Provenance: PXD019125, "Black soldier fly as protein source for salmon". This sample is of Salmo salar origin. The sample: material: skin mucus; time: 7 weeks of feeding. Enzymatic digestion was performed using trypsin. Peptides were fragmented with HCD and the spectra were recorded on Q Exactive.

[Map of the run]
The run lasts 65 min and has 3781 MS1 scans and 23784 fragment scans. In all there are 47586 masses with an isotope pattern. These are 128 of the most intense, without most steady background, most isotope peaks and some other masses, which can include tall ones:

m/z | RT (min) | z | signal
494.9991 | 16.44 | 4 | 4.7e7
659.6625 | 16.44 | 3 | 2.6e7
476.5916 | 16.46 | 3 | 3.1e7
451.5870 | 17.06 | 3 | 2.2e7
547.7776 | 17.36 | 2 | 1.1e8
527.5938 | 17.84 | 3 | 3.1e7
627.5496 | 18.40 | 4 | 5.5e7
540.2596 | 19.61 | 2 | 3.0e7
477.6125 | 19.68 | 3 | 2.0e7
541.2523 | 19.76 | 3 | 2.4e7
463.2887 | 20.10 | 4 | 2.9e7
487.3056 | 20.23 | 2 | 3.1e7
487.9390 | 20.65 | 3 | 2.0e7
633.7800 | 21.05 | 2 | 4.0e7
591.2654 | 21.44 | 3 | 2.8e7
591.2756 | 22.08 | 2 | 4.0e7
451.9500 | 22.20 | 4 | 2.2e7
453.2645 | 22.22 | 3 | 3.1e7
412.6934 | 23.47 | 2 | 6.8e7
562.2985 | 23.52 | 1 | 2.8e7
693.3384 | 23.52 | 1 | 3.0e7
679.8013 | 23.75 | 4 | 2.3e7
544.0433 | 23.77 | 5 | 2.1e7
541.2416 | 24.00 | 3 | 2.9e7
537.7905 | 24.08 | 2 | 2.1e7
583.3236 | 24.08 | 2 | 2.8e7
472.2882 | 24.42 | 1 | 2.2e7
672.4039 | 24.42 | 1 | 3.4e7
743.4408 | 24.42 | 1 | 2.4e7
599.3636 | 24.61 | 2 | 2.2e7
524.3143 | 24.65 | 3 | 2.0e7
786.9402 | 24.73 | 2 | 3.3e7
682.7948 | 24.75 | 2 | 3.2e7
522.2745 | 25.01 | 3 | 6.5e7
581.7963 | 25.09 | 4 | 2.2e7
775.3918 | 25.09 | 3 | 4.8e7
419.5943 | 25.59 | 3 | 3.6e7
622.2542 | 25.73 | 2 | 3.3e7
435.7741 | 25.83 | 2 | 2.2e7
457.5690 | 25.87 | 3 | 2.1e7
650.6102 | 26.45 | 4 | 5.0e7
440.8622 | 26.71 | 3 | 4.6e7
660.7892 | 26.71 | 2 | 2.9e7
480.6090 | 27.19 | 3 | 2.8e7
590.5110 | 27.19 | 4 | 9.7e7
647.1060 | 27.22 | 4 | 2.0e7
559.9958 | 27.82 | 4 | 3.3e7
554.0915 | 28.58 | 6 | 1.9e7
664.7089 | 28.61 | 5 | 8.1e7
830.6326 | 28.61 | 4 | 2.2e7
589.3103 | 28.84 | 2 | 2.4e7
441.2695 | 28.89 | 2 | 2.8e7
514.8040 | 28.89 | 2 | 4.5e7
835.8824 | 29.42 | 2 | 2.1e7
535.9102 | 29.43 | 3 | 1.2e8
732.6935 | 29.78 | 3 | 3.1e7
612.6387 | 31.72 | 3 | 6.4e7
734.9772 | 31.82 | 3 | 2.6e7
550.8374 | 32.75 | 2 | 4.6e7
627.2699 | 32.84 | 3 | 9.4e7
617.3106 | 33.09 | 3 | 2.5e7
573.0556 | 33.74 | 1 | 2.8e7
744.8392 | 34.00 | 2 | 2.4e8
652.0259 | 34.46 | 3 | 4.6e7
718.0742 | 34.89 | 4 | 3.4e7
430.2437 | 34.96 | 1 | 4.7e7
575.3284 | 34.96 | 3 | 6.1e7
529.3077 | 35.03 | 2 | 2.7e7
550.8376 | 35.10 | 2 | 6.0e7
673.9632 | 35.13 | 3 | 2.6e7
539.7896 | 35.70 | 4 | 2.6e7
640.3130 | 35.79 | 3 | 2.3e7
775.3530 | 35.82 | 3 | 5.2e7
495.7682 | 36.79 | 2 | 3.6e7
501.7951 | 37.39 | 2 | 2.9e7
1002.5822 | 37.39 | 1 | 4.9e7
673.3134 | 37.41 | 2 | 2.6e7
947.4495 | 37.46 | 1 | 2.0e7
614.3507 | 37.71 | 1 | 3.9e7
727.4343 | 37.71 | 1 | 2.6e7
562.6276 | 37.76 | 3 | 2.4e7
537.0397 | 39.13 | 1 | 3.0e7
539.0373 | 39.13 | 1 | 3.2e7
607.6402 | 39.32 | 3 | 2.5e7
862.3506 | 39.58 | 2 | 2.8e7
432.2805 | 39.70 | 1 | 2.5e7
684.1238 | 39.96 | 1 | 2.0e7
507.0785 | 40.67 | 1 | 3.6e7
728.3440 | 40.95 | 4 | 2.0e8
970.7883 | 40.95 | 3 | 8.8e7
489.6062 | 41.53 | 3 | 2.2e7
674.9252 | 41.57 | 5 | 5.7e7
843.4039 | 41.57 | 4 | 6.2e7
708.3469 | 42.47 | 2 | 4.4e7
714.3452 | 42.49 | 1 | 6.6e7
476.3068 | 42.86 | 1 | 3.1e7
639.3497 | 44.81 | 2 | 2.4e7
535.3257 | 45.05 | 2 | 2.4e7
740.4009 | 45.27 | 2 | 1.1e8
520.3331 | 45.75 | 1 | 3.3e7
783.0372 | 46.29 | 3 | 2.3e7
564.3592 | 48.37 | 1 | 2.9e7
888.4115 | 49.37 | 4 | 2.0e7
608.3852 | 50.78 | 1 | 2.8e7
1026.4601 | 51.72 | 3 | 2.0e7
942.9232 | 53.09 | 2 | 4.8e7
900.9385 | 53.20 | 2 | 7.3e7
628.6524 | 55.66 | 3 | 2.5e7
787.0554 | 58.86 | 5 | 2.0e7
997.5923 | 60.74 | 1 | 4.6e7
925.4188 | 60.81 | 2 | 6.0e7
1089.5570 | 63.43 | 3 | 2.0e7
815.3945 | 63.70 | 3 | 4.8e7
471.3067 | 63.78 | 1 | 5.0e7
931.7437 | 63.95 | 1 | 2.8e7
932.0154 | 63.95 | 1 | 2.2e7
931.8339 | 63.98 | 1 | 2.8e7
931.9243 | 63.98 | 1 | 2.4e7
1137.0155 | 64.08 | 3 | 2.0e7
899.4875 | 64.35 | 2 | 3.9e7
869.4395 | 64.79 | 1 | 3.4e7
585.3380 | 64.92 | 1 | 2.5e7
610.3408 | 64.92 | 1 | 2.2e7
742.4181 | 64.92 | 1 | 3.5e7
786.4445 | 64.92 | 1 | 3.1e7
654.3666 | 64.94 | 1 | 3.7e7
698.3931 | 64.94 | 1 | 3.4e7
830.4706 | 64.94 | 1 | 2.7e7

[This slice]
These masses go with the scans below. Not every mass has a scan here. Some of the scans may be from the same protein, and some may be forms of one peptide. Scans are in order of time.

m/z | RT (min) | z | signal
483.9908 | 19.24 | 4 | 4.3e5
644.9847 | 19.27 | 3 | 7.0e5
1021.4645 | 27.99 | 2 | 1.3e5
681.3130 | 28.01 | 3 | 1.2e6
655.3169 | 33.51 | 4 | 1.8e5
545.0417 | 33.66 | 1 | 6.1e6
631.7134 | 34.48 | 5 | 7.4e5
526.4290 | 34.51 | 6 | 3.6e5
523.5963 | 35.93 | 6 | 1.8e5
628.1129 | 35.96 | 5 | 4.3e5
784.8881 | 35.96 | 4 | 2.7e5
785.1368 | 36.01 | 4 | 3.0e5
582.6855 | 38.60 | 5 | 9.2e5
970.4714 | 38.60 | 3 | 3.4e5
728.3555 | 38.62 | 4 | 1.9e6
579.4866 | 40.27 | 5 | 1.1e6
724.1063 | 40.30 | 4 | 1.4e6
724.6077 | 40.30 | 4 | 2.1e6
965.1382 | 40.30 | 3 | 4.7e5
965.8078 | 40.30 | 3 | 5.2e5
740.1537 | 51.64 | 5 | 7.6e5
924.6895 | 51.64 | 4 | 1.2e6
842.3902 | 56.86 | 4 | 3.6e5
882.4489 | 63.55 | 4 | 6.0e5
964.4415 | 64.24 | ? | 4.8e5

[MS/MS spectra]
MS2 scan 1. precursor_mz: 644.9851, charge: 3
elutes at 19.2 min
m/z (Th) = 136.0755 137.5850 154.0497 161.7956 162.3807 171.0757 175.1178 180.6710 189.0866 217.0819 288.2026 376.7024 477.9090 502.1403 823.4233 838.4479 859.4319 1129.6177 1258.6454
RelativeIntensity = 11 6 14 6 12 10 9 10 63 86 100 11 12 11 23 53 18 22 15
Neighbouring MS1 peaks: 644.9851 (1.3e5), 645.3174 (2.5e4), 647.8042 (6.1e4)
Proposed sequence: SEASGSGVEYKAQHVDLR (confidence 90%)
Interpreted peaks: 136.08: Y immonium | 175.12: y1 | 189.09: a2 | 217.08: b2 | 288.20: y2 | 823.42: y15^2 | 838.45: y7 | 1129.62: y9 | 1258.65: y10

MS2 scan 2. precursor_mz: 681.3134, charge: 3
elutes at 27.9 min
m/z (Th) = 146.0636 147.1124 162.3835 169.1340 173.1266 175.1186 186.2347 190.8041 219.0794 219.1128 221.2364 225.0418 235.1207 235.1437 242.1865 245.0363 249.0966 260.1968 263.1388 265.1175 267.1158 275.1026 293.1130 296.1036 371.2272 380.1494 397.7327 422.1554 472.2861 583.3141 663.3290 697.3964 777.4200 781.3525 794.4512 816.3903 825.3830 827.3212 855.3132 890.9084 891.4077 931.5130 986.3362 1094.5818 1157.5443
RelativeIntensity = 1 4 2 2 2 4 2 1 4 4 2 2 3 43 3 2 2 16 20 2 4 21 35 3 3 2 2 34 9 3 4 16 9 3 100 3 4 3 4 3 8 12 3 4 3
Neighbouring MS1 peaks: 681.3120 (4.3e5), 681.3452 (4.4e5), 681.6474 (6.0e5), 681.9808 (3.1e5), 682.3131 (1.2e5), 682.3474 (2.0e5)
Proposed sequence: VYMSSGYC(cam)YHPPQPTVR (confidence 99%)
Interpreted peaks: 175.12: y1 | 219.08: internal-MS | 235.12: internal-HP | 235.14: a2 | 263.14: b2 | 397.73: y7^2 | 472.29: y4 | 583.31: y5-17 | 697.40: y6 | 777.42: y7-17 | 781.35: y13^2 | 794.45: y7 | 931.51: y8 | 1094.58: y9

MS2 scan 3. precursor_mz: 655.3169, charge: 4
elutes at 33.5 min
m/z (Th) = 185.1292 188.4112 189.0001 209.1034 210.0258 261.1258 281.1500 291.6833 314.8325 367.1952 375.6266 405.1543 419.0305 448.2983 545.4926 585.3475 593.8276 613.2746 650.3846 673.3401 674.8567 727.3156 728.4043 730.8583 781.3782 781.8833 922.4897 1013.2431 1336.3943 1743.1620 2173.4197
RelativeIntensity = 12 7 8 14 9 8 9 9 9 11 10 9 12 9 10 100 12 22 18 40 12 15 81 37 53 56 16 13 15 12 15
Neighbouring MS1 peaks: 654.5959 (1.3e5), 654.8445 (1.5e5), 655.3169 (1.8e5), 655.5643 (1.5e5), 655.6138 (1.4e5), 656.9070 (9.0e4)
Proposed sequence: AHFEQWGSLTDC(cam)VVMRDPANKR with an M+1 precursor (confidence 90%)
Interpreted peaks: 209.10: b2 | 585.35: y5 | 613.27: b5 | 673.34: y11^2 | 730.86: y12^2 | 781.38: y13^2 | 781.88: y13^2 isotope

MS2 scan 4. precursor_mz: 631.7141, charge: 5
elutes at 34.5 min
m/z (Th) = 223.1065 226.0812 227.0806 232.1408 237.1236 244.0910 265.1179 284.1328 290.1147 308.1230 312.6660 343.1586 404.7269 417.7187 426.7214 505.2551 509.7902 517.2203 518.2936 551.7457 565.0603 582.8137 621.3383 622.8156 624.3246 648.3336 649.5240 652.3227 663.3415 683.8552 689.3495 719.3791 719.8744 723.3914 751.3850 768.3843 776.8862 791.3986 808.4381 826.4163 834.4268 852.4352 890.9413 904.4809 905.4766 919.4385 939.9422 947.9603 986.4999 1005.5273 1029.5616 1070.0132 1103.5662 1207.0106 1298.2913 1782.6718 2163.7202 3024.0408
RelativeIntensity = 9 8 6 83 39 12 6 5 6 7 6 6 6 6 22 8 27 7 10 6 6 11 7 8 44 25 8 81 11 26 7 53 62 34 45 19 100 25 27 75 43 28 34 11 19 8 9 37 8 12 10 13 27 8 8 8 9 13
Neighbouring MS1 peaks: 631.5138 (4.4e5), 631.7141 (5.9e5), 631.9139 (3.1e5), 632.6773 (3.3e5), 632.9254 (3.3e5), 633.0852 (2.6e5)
Proposed sequence: SRGFGFVTYSGVNEVDAAMEARPHKVDGR with an M+2 precursor (confidence 98%)
Interpreted peaks: 226.08: internal-NE-18 | 232.14: y2 | 237.12: internal-TY-28 | 244.09: internal-NE | 265.12: internal-TY | 284.13: b3-17 | 290.11: internal-YSG-18 | 308.12: internal-YSG | 343.16: internal-VNE | 404.73: y7^2 | 417.72: b8-18^2 | 426.72: b8^2 | 505.26: b5 | 518.29: y9^2 | 582.81: y10^2 | 624.32: a6 | 648.33: y11^2 | 652.32: b6 | 683.86: y12^2 | 719.38: y13^2 | 719.87: y13^2 isotope | 723.39: a7 | 751.39: b7 | 768.38: y14-17^2 | 776.89: y14^2 | 808.44: y7 | 826.42: y15^2 | 852.44: b8 | 890.94: y16^2 | 947.96: y17^2

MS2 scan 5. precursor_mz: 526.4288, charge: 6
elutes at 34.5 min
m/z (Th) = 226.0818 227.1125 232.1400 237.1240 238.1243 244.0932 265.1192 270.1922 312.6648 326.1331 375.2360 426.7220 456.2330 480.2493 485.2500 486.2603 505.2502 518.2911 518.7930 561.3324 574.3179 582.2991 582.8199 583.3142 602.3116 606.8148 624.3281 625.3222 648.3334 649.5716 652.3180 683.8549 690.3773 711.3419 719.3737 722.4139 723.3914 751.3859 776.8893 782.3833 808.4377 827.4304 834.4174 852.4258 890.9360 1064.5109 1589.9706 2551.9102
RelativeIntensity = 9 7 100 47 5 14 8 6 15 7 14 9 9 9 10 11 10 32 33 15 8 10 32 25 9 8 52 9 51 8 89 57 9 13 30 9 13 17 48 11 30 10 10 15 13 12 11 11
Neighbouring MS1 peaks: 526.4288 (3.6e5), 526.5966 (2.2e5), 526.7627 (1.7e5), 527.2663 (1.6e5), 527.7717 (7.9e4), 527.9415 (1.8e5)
Proposed sequence: SRGFGFVTYSGVNEVDAAMEARPHKVDGR with an M+1 precursor (confidence 90%)
Interpreted peaks: 226.08: internal-NE-18 | 227.11: b2-17 | 232.14: y2 | 237.12: internal-TY-28 | 244.09: internal-NE | 265.12: internal-TY | 426.72: b8^2 | 456.23: y12^3 | 505.25: b5 | 518.29: y9^2 | 518.79: y9^2 isotope | 582.82: y10^2 | 648.33: y11^2 | 652.32: b6 | 683.85: y12^2 | 719.37: y13^2 | 723.39: a7 | 751.39: b7 | 776.89: y14^2 | 782.38: b22^3 | 808.44: y7 | 834.42: y23^3 | 852.43: b8 | 890.94: y16^2

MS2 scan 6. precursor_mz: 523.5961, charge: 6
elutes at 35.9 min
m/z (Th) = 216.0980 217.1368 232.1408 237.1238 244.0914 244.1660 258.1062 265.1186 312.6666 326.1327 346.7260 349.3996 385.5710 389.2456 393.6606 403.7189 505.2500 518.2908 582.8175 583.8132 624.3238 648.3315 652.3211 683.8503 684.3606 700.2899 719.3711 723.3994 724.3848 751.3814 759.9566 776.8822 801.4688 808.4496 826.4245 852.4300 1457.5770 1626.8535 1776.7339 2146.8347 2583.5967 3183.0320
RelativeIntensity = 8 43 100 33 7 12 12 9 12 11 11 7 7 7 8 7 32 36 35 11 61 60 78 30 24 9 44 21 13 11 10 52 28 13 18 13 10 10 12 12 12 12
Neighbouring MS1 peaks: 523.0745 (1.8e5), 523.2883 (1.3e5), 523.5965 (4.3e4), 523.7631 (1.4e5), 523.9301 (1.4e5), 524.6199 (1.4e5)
Proposed sequence: SRGFGFVTYAGVNEVDAAMEARPHKVDGR (confidence 90%)
Interpreted peaks: 216.10: internal-NE-28 | 232.14: y2 | 237.12: internal-TY-28 | 244.09: internal-NE | 258.11: internal-DAA | 265.12: internal-TY | 505.25: b5 | 518.29: y9^2 | 582.82: y10^2 | 624.32: a6 | 648.33: y11^2 | 652.32: b6 | 683.85: y12^2 | 719.37: y13^2 | 751.38: b7 | 776.88: y14^2 | 808.45: y7 | 826.42: y15^2 | 852.43: b8

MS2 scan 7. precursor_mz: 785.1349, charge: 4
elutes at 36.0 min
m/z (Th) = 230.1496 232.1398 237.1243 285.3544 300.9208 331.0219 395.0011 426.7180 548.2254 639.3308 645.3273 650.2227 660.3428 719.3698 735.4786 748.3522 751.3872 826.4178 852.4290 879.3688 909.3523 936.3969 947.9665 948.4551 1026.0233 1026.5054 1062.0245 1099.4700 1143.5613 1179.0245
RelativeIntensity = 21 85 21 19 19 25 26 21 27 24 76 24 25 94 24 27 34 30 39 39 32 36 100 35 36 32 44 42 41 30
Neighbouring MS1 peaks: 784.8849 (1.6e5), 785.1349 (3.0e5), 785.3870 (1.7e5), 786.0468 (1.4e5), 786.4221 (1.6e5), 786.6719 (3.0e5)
Compared with scan 6, this peptide measures about 0.98 Da heavier. Shared peaks include scan 6's b7, b8, y2, y13^2 and y15^2.
Proposed sequence: SRGFGFVTYAGVN(deam)EVDAAMEARPHKVDGR (confidence 80%); alternatively another sequence or form (confidence 20%)
Interpreted peaks: 232.14: y2 | 426.72: b8^2 | 639.33: y11-18^2 | 719.37: y13^2 | 751.39: b7 | 826.42: y15^2 | 852.43: b8 | 948.46: y17^2 | 1026.51: y19^2 | 1062.02: y20^2 | 1143.56: b11

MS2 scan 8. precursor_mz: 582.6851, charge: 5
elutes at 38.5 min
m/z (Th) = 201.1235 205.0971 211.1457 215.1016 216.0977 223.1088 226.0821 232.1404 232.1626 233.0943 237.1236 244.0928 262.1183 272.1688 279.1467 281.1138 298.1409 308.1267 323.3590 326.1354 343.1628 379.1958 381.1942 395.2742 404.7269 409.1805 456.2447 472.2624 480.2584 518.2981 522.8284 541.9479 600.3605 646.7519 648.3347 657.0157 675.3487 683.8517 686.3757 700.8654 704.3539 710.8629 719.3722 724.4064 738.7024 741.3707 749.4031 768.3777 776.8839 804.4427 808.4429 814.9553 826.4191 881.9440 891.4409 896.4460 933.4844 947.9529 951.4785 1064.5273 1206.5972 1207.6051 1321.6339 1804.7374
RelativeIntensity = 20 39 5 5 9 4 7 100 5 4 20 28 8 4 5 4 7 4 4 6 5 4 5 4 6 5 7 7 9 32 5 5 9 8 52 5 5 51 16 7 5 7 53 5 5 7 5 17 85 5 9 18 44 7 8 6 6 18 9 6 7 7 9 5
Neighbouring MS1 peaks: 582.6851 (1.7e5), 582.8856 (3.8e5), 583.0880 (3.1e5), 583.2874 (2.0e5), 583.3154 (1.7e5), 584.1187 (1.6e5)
Proposed sequence: GFGFVTYSGVNEVDAAMEARPHKVDGR (confidence 99%)
Interpreted peaks: 201.12: internal-VT | 205.10: b2 | 215.10: internal-VD | 216.10: internal-NE-28 | 226.08: internal-NE-18 | 232.14: y2 | 244.09: internal-NE | 262.12: b3 | 308.13: internal-YSG | 343.16: internal-VNE | 381.19: a4 | 404.73: y7^2 | 409.18: b4 | 456.24: y12^3 | 480.26: internal-HKVD | 518.30: y9^2 | 648.33: y11^2 | 675.35: y12-17^2 | 683.85: y12^2 | 710.86: y13-17^2 | 719.37: y13^2 | 768.38: y14-17^2 | 776.88: y14^2 | 808.44: y7 | 826.42: y15^2 | 881.94: y16-18^2 | 947.95: y17^2

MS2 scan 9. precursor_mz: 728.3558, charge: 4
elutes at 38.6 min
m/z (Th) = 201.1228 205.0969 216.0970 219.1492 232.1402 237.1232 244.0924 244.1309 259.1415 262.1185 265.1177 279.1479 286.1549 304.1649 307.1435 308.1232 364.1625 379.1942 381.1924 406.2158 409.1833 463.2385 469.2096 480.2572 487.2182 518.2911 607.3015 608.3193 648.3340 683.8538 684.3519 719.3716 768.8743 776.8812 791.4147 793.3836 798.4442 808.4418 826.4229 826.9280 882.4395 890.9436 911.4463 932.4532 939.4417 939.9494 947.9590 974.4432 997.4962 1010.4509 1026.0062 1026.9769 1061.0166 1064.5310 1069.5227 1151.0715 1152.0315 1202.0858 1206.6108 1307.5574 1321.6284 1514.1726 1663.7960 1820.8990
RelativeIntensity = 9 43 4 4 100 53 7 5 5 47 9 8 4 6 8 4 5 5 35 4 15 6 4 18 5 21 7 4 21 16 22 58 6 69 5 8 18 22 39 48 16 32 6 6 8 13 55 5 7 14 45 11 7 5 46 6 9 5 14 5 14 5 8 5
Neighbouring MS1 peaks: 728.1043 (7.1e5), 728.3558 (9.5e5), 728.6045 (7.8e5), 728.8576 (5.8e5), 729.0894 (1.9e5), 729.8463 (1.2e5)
Proposed sequence: GFGFVTYSGVNEVDAAMEARPHKVDGR with an M+1 precursor (confidence 99%)
Interpreted peaks: 201.12: internal-VT | 205.10: b2 | 216.10: internal-NE-28 | 232.14: y2 | 237.12: internal-TY-28 | 244.09: internal-NE | 244.13: internal-SGV | 262.12: b3 | 265.12: internal-TY | 304.16: internal-GFV | 308.12: internal-YSG | 381.19: a4 | 409.18: b4 | 480.26: internal-HKVD | 518.29: y9^2 | 648.33: y11^2 | 683.85: y12^2 | 684.35: y12^2 isotope | 719.37: y13^2 | 776.88: y14^2 | 791.41: y7-17 | 808.44: y7 | 826.42: y15^2 | 826.93: y15^2 isotope | 890.94: y16^2 | 939.44: y17-17^2 | 939.95: y17-17^2 isotope | 947.96: y17^2 | 997.50: y18^2 | 1026.01: y19^2 | 1061.02: y20-17^2 | 1069.52: y20^2

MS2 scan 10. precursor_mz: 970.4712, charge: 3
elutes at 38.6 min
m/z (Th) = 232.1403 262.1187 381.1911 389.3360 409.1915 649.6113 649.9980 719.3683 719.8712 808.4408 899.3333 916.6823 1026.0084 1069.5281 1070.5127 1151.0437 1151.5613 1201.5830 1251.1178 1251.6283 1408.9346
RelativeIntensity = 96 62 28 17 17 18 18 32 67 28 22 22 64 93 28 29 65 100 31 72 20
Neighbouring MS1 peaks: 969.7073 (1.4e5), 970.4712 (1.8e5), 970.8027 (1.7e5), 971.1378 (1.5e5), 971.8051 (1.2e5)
Same neutral mass as scan 8, in a different charge state and at about the same time. The peaks in common include that scan's b3, b4, y2, y7 and y13^2.
Proposed sequence: GFGFVTYSGVNEVDAAMEARPHKVDGR (confidence 90%)
Interpreted peaks: 232.14: y2 | 262.12: b3 | 381.19: a4 | 409.19: b4 | 719.37: y13^2 | 808.44: y7 | 1026.01: y19^2 | 1069.53: y20^2 | 1151.04: y21^2 | 1201.58: y22^2 | 1251.12: y23^2 | 1251.63: y23^2 isotope

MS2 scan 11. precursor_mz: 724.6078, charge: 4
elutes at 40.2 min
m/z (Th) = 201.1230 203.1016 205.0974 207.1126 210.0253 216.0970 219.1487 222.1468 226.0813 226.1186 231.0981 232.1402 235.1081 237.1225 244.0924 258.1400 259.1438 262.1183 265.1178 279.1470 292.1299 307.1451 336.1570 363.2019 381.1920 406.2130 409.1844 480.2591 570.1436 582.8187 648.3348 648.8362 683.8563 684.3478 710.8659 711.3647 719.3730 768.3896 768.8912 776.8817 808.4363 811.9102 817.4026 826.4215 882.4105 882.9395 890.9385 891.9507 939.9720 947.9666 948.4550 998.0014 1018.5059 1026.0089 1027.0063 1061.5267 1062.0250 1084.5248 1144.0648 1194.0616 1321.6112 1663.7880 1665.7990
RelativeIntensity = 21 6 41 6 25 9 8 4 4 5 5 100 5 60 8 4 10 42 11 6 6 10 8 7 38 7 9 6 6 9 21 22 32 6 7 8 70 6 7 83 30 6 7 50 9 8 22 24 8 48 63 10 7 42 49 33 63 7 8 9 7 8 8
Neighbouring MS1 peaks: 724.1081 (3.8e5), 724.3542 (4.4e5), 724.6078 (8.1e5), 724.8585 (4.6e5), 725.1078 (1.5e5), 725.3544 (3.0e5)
Proposed sequence: GFGFVTYAGVNEVDAAMEARPHKVDGR with an M+2 precursor (confidence 99%)
Interpreted peaks: 201.12: internal-VT | 205.10: b2 | 207.11: internal-YA-28 | 216.10: internal-NE-28 | 226.08: internal-NE-18 | 232.14: y2 | 235.11: internal-YA | 237.12: internal-TY-28 | 244.09: internal-NE | 262.12: b3 | 265.12: internal-TY | 292.13: internal-YAG | 336.16: internal-TYA | 381.19: a4 | 409.18: b4 | 480.26: internal-HKVD | 582.82: y10^2 | 648.33: y11^2 | 648.84: y11^2 isotope | 683.86: y12^2 | 684.35: y19^3 | 710.87: y13-17^2 | 711.36: y13-17^2 isotope | 719.37: y13^2 | 776.88: y14^2 | 808.44: y7 | 826.42: y15^2 | 882.41: b9-18 | 890.94: y16^2 | 947.97: y17^2 | 1026.01: y19^2 | 1061.53: y20^2 | 1062.03: y20^2 isotope

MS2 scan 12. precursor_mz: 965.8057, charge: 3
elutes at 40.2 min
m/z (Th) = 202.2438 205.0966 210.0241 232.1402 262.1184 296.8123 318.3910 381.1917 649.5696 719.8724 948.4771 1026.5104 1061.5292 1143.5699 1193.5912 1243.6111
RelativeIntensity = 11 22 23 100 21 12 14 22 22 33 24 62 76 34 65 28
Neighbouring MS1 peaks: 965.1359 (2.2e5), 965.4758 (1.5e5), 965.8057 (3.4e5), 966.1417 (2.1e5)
Proposed sequence: GFGFVTYAGVNEVDAAMEARPHKVDGR with an M+2 precursor (confidence 60%); alternatively another sequence or form (confidence 40%)
Interpreted peaks: 205.10: b2 | 232.14: y2 | 262.12: b3 | 1061.53: y20^2 | 1193.59: y22^2

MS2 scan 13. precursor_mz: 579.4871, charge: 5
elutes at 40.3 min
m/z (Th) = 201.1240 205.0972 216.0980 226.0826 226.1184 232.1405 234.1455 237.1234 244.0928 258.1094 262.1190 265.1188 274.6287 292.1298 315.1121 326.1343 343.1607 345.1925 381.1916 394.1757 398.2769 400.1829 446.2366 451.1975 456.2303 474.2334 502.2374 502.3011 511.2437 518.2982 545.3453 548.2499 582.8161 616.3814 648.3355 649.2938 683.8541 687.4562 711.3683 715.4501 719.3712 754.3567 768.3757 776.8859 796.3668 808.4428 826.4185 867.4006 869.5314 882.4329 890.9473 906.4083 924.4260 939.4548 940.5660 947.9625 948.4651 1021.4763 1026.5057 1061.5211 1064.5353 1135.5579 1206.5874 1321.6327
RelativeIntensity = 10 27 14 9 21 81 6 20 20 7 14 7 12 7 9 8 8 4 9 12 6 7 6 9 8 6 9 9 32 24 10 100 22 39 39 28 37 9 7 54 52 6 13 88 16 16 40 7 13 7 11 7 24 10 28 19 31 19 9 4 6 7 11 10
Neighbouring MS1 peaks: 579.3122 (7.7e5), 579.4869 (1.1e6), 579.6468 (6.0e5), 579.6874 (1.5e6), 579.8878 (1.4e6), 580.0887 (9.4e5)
Relative to scan 6, the neutral mass is about 243.13 Da lighter. Recurring here: scan 6's y7, y9^2, y10^2, y11^2, y12^2, y13^2, y14^2 and y15^2. Shifted by that mass: scan 6's b5 to 262.12 (b3 here).
Proposed sequence: GFGFVTYAGVNEVDAAMEARPHKVDGR (confidence 99%)
Interpreted peaks: 201.12: internal-VT | 205.10: b2 | 216.10: internal-NE-28 | 226.08: internal-NE-18 | 232.14: y2 | 237.12: internal-TY-28 | 244.09: internal-NE | 258.11: internal-DAA | 262.12: b3 | 265.12: internal-TY | 292.13: internal-YAG | 343.16: internal-VNE | 400.18: internal-GVNE | 446.24: y4 | 518.30: y9^2 | 582.82: y10^2 | 648.34: y11^2 | 683.85: y12^2 | 719.37: y13^2 | 754.36: b7-18 | 768.38: y14-17^2 | 776.89: y14^2 | 808.44: y7 | 826.42: y15^2 | 882.43: y16-17^2 | 890.95: y16^2 | 939.45: y17-17^2 | 947.96: y17^2 | 948.47: y17^2 isotope | 1061.52: y20^2

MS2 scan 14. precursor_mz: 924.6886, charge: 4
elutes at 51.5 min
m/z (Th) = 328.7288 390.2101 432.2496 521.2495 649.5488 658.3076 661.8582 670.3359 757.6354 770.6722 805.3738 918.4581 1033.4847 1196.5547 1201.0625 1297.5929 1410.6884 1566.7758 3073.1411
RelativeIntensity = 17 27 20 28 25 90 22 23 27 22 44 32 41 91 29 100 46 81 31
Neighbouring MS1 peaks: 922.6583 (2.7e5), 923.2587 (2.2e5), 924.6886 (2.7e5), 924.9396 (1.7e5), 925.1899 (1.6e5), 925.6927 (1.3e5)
Proposed sequence: TTKTEVC(cam)SFTKDDDTATGAVGVLTYDLFHMQSR with an M+1 precursor (confidence 90%)
Interpreted peaks: 390.21: y3 | 432.25: b4 | 521.25: y4 | 658.31: y5 | 805.37: y6 | 918.46: y7 | 1033.48: y8 | 1196.55: y9 | 1297.59: y10 | 1410.69: y11 | 1566.78: y13

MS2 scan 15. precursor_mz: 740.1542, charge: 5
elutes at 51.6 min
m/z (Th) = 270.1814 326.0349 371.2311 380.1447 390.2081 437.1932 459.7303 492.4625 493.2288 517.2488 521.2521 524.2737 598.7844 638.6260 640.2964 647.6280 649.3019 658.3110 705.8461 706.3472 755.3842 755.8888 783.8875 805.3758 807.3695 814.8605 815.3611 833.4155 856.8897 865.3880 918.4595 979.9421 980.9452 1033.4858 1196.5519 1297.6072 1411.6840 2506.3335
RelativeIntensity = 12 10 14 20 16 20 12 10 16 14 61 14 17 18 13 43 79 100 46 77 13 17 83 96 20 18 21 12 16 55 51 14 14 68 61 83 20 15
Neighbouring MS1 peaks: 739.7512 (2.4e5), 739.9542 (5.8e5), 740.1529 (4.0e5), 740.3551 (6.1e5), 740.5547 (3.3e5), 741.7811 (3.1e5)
Proposed sequence: TTKTEVC(cam)SFTKDDDTATGAVGVLTYDLFHMQSR with an M+2 precursor (confidence 90%)
Interpreted peaks: 270.18: internal-GVL | 371.23: internal-GVLT | 380.14: internal-TYD | 390.21: y3 | 459.73: y7^2 | 493.23: internal-LTYD | 517.25: y8^2 | 521.25: y4 | 598.78: y9^2 | 640.30: y5-18 | 649.30: y10^2 | 658.31: y5 | 705.85: y11^2 | 706.35: y11^2 isotope | 755.38: y12^2 | 755.89: y12^2 isotope | 783.89: y13^2 | 805.38: y6 | 814.86: b14^2 | 815.36: b14^2 isotope | 833.42: y14^2 | 865.39: b15^2 | 918.46: y7 | 979.94: b18^2 | 1033.49: y8 | 1196.55: y9 | 1297.61: y10

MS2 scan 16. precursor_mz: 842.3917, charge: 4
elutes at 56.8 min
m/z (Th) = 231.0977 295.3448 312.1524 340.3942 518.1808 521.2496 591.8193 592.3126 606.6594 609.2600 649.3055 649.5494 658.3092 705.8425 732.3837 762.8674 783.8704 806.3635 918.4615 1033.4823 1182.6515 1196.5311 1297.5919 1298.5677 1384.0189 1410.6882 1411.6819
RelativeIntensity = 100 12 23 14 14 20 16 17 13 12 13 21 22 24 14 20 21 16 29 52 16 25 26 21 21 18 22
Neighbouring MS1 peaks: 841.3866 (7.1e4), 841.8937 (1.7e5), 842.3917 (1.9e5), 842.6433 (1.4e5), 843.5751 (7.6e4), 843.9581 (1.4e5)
Proposed sequence: TEVC(cam)SFTKDDDTATGAVGVLTYDLFHMQSR with an M+2 precursor (confidence 90%)
Interpreted peaks: 231.10: b2 | 312.15: b3-18 | 521.25: y4 | 649.31: y10^2 | 658.31: y5 | 705.84: y11^2 | 918.46: y7 | 1033.48: y8 | 1196.53: y9 | 1297.59: y10 | 1410.69: y11 | 1411.68: y11 isotope

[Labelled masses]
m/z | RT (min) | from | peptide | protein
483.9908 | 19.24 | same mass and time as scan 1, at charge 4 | SEASGSGVEYKAQHVDLR | Bryoporin isoform X2 (A0A1S3R8D0)
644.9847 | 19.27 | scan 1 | SEASGSGVEYKAQHVDLR | Bryoporin isoform X2 (A0A1S3R8D0)
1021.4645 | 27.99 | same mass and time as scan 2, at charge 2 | VYMSSGYC(cam)YHPPQPTVR | Bryoporin isoform X2 (A0A1S3R8D0)
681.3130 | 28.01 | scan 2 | VYMSSGYC(cam)YHPPQPTVR | Bryoporin isoform X2 (A0A1S3R8D0)
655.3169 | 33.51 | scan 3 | AHFEQWGSLTDC(cam)VVMRDPANKR with an M+1 precursor | Heterogeneous nuclear ribonucleoprotein A1 isoform X1 (A0A1S3MH19)
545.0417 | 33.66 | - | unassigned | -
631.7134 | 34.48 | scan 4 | SRGFGFVTYSGVNEVDAAMEARPHKVDGR with an M+2 precursor | a variant or close relative of Heterogeneous nuclear ribonucleoprotein A1 isoform X1 (A0A1S3MH19)
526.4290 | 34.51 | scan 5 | SRGFGFVTYSGVNEVDAAMEARPHKVDGR with an M+1 precursor | a variant or close relative of Heterogeneous nuclear ribonucleoprotein A1 isoform X1 (A0A1S3MH19)
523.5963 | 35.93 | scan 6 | SRGFGFVTYAGVNEVDAAMEARPHKVDGR | Heterogeneous nuclear ribonucleoprotein A1 isoform X1 (A0A1S3MH19)
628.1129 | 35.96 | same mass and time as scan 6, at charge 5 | SRGFGFVTYAGVNEVDAAMEARPHKVDGR | Heterogeneous nuclear ribonucleoprotein A1 isoform X1 (A0A1S3MH19)
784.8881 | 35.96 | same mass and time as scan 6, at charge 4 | SRGFGFVTYAGVNEVDAAMEARPHKVDGR | Heterogeneous nuclear ribonucleoprotein A1 isoform X1 (A0A1S3MH19)
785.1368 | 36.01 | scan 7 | SRGFGFVTYAGVN(deam)EVDAAMEARPHKVDGR (uncertain) | Heterogeneous nuclear ribonucleoprotein A1 isoform X1 (A0A1S3MH19), if the peptide is right
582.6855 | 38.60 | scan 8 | GFGFVTYSGVNEVDAAMEARPHKVDGR | a variant or close relative of Heterogeneous nuclear ribonucleoprotein A1 isoform X1 (A0A1S3MH19)
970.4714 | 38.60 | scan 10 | GFGFVTYSGVNEVDAAMEARPHKVDGR | a variant or close relative of Heterogeneous nuclear ribonucleoprotein A1 isoform X1 (A0A1S3MH19)
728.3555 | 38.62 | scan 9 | GFGFVTYSGVNEVDAAMEARPHKVDGR with an M+1 precursor | a variant or close relative of Heterogeneous nuclear ribonucleoprotein A1 isoform X1 (A0A1S3MH19)
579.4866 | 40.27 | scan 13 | GFGFVTYAGVNEVDAAMEARPHKVDGR | Heterogeneous nuclear ribonucleoprotein A1 isoform X1 (A0A1S3MH19)
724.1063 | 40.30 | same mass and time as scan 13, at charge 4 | GFGFVTYAGVNEVDAAMEARPHKVDGR | Heterogeneous nuclear ribonucleoprotein A1 isoform X1 (A0A1S3MH19)
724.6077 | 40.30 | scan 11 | GFGFVTYAGVNEVDAAMEARPHKVDGR with an M+2 precursor | Heterogeneous nuclear ribonucleoprotein A1 isoform X1 (A0A1S3MH19)
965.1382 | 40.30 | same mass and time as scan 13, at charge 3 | GFGFVTYAGVNEVDAAMEARPHKVDGR | Heterogeneous nuclear ribonucleoprotein A1 isoform X1 (A0A1S3MH19)
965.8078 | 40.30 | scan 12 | GFGFVTYAGVNEVDAAMEARPHKVDGR with an M+2 precursor (uncertain) | Heterogeneous nuclear ribonucleoprotein A1 isoform X1 (A0A1S3MH19), if the peptide is right
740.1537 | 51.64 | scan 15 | TTKTEVC(cam)SFTKDDDTATGAVGVLTYDLFHMQSR with an M+2 precursor | Bryoporin isoform X2 (A0A1S3R8D0)
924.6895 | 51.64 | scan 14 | TTKTEVC(cam)SFTKDDDTATGAVGVLTYDLFHMQSR with an M+1 precursor | Bryoporin isoform X2 (A0A1S3R8D0)
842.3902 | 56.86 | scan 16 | TEVC(cam)SFTKDDDTATGAVGVLTYDLFHMQSR with an M+2 precursor | Bryoporin isoform X2 (A0A1S3R8D0)
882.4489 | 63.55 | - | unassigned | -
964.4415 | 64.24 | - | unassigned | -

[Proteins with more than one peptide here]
- Scans 1, 2, 14, 15 and 16: 4 peptides of Bryoporin isoform X2 (LOC106601040, A0A1S3R8D0). These scans cover residues 96-145 and 199-216 of its 236 residues.
- Scans 3, 4, 5, 6, 8, 9, 10, 11 and 13: 5 peptides of Heterogeneous nuclear ribonucleoprotein A1 isoform X1 (LOC106572585, A0A1S3MH19) or of its close relatives. Scans 7 and 12 may belong here too.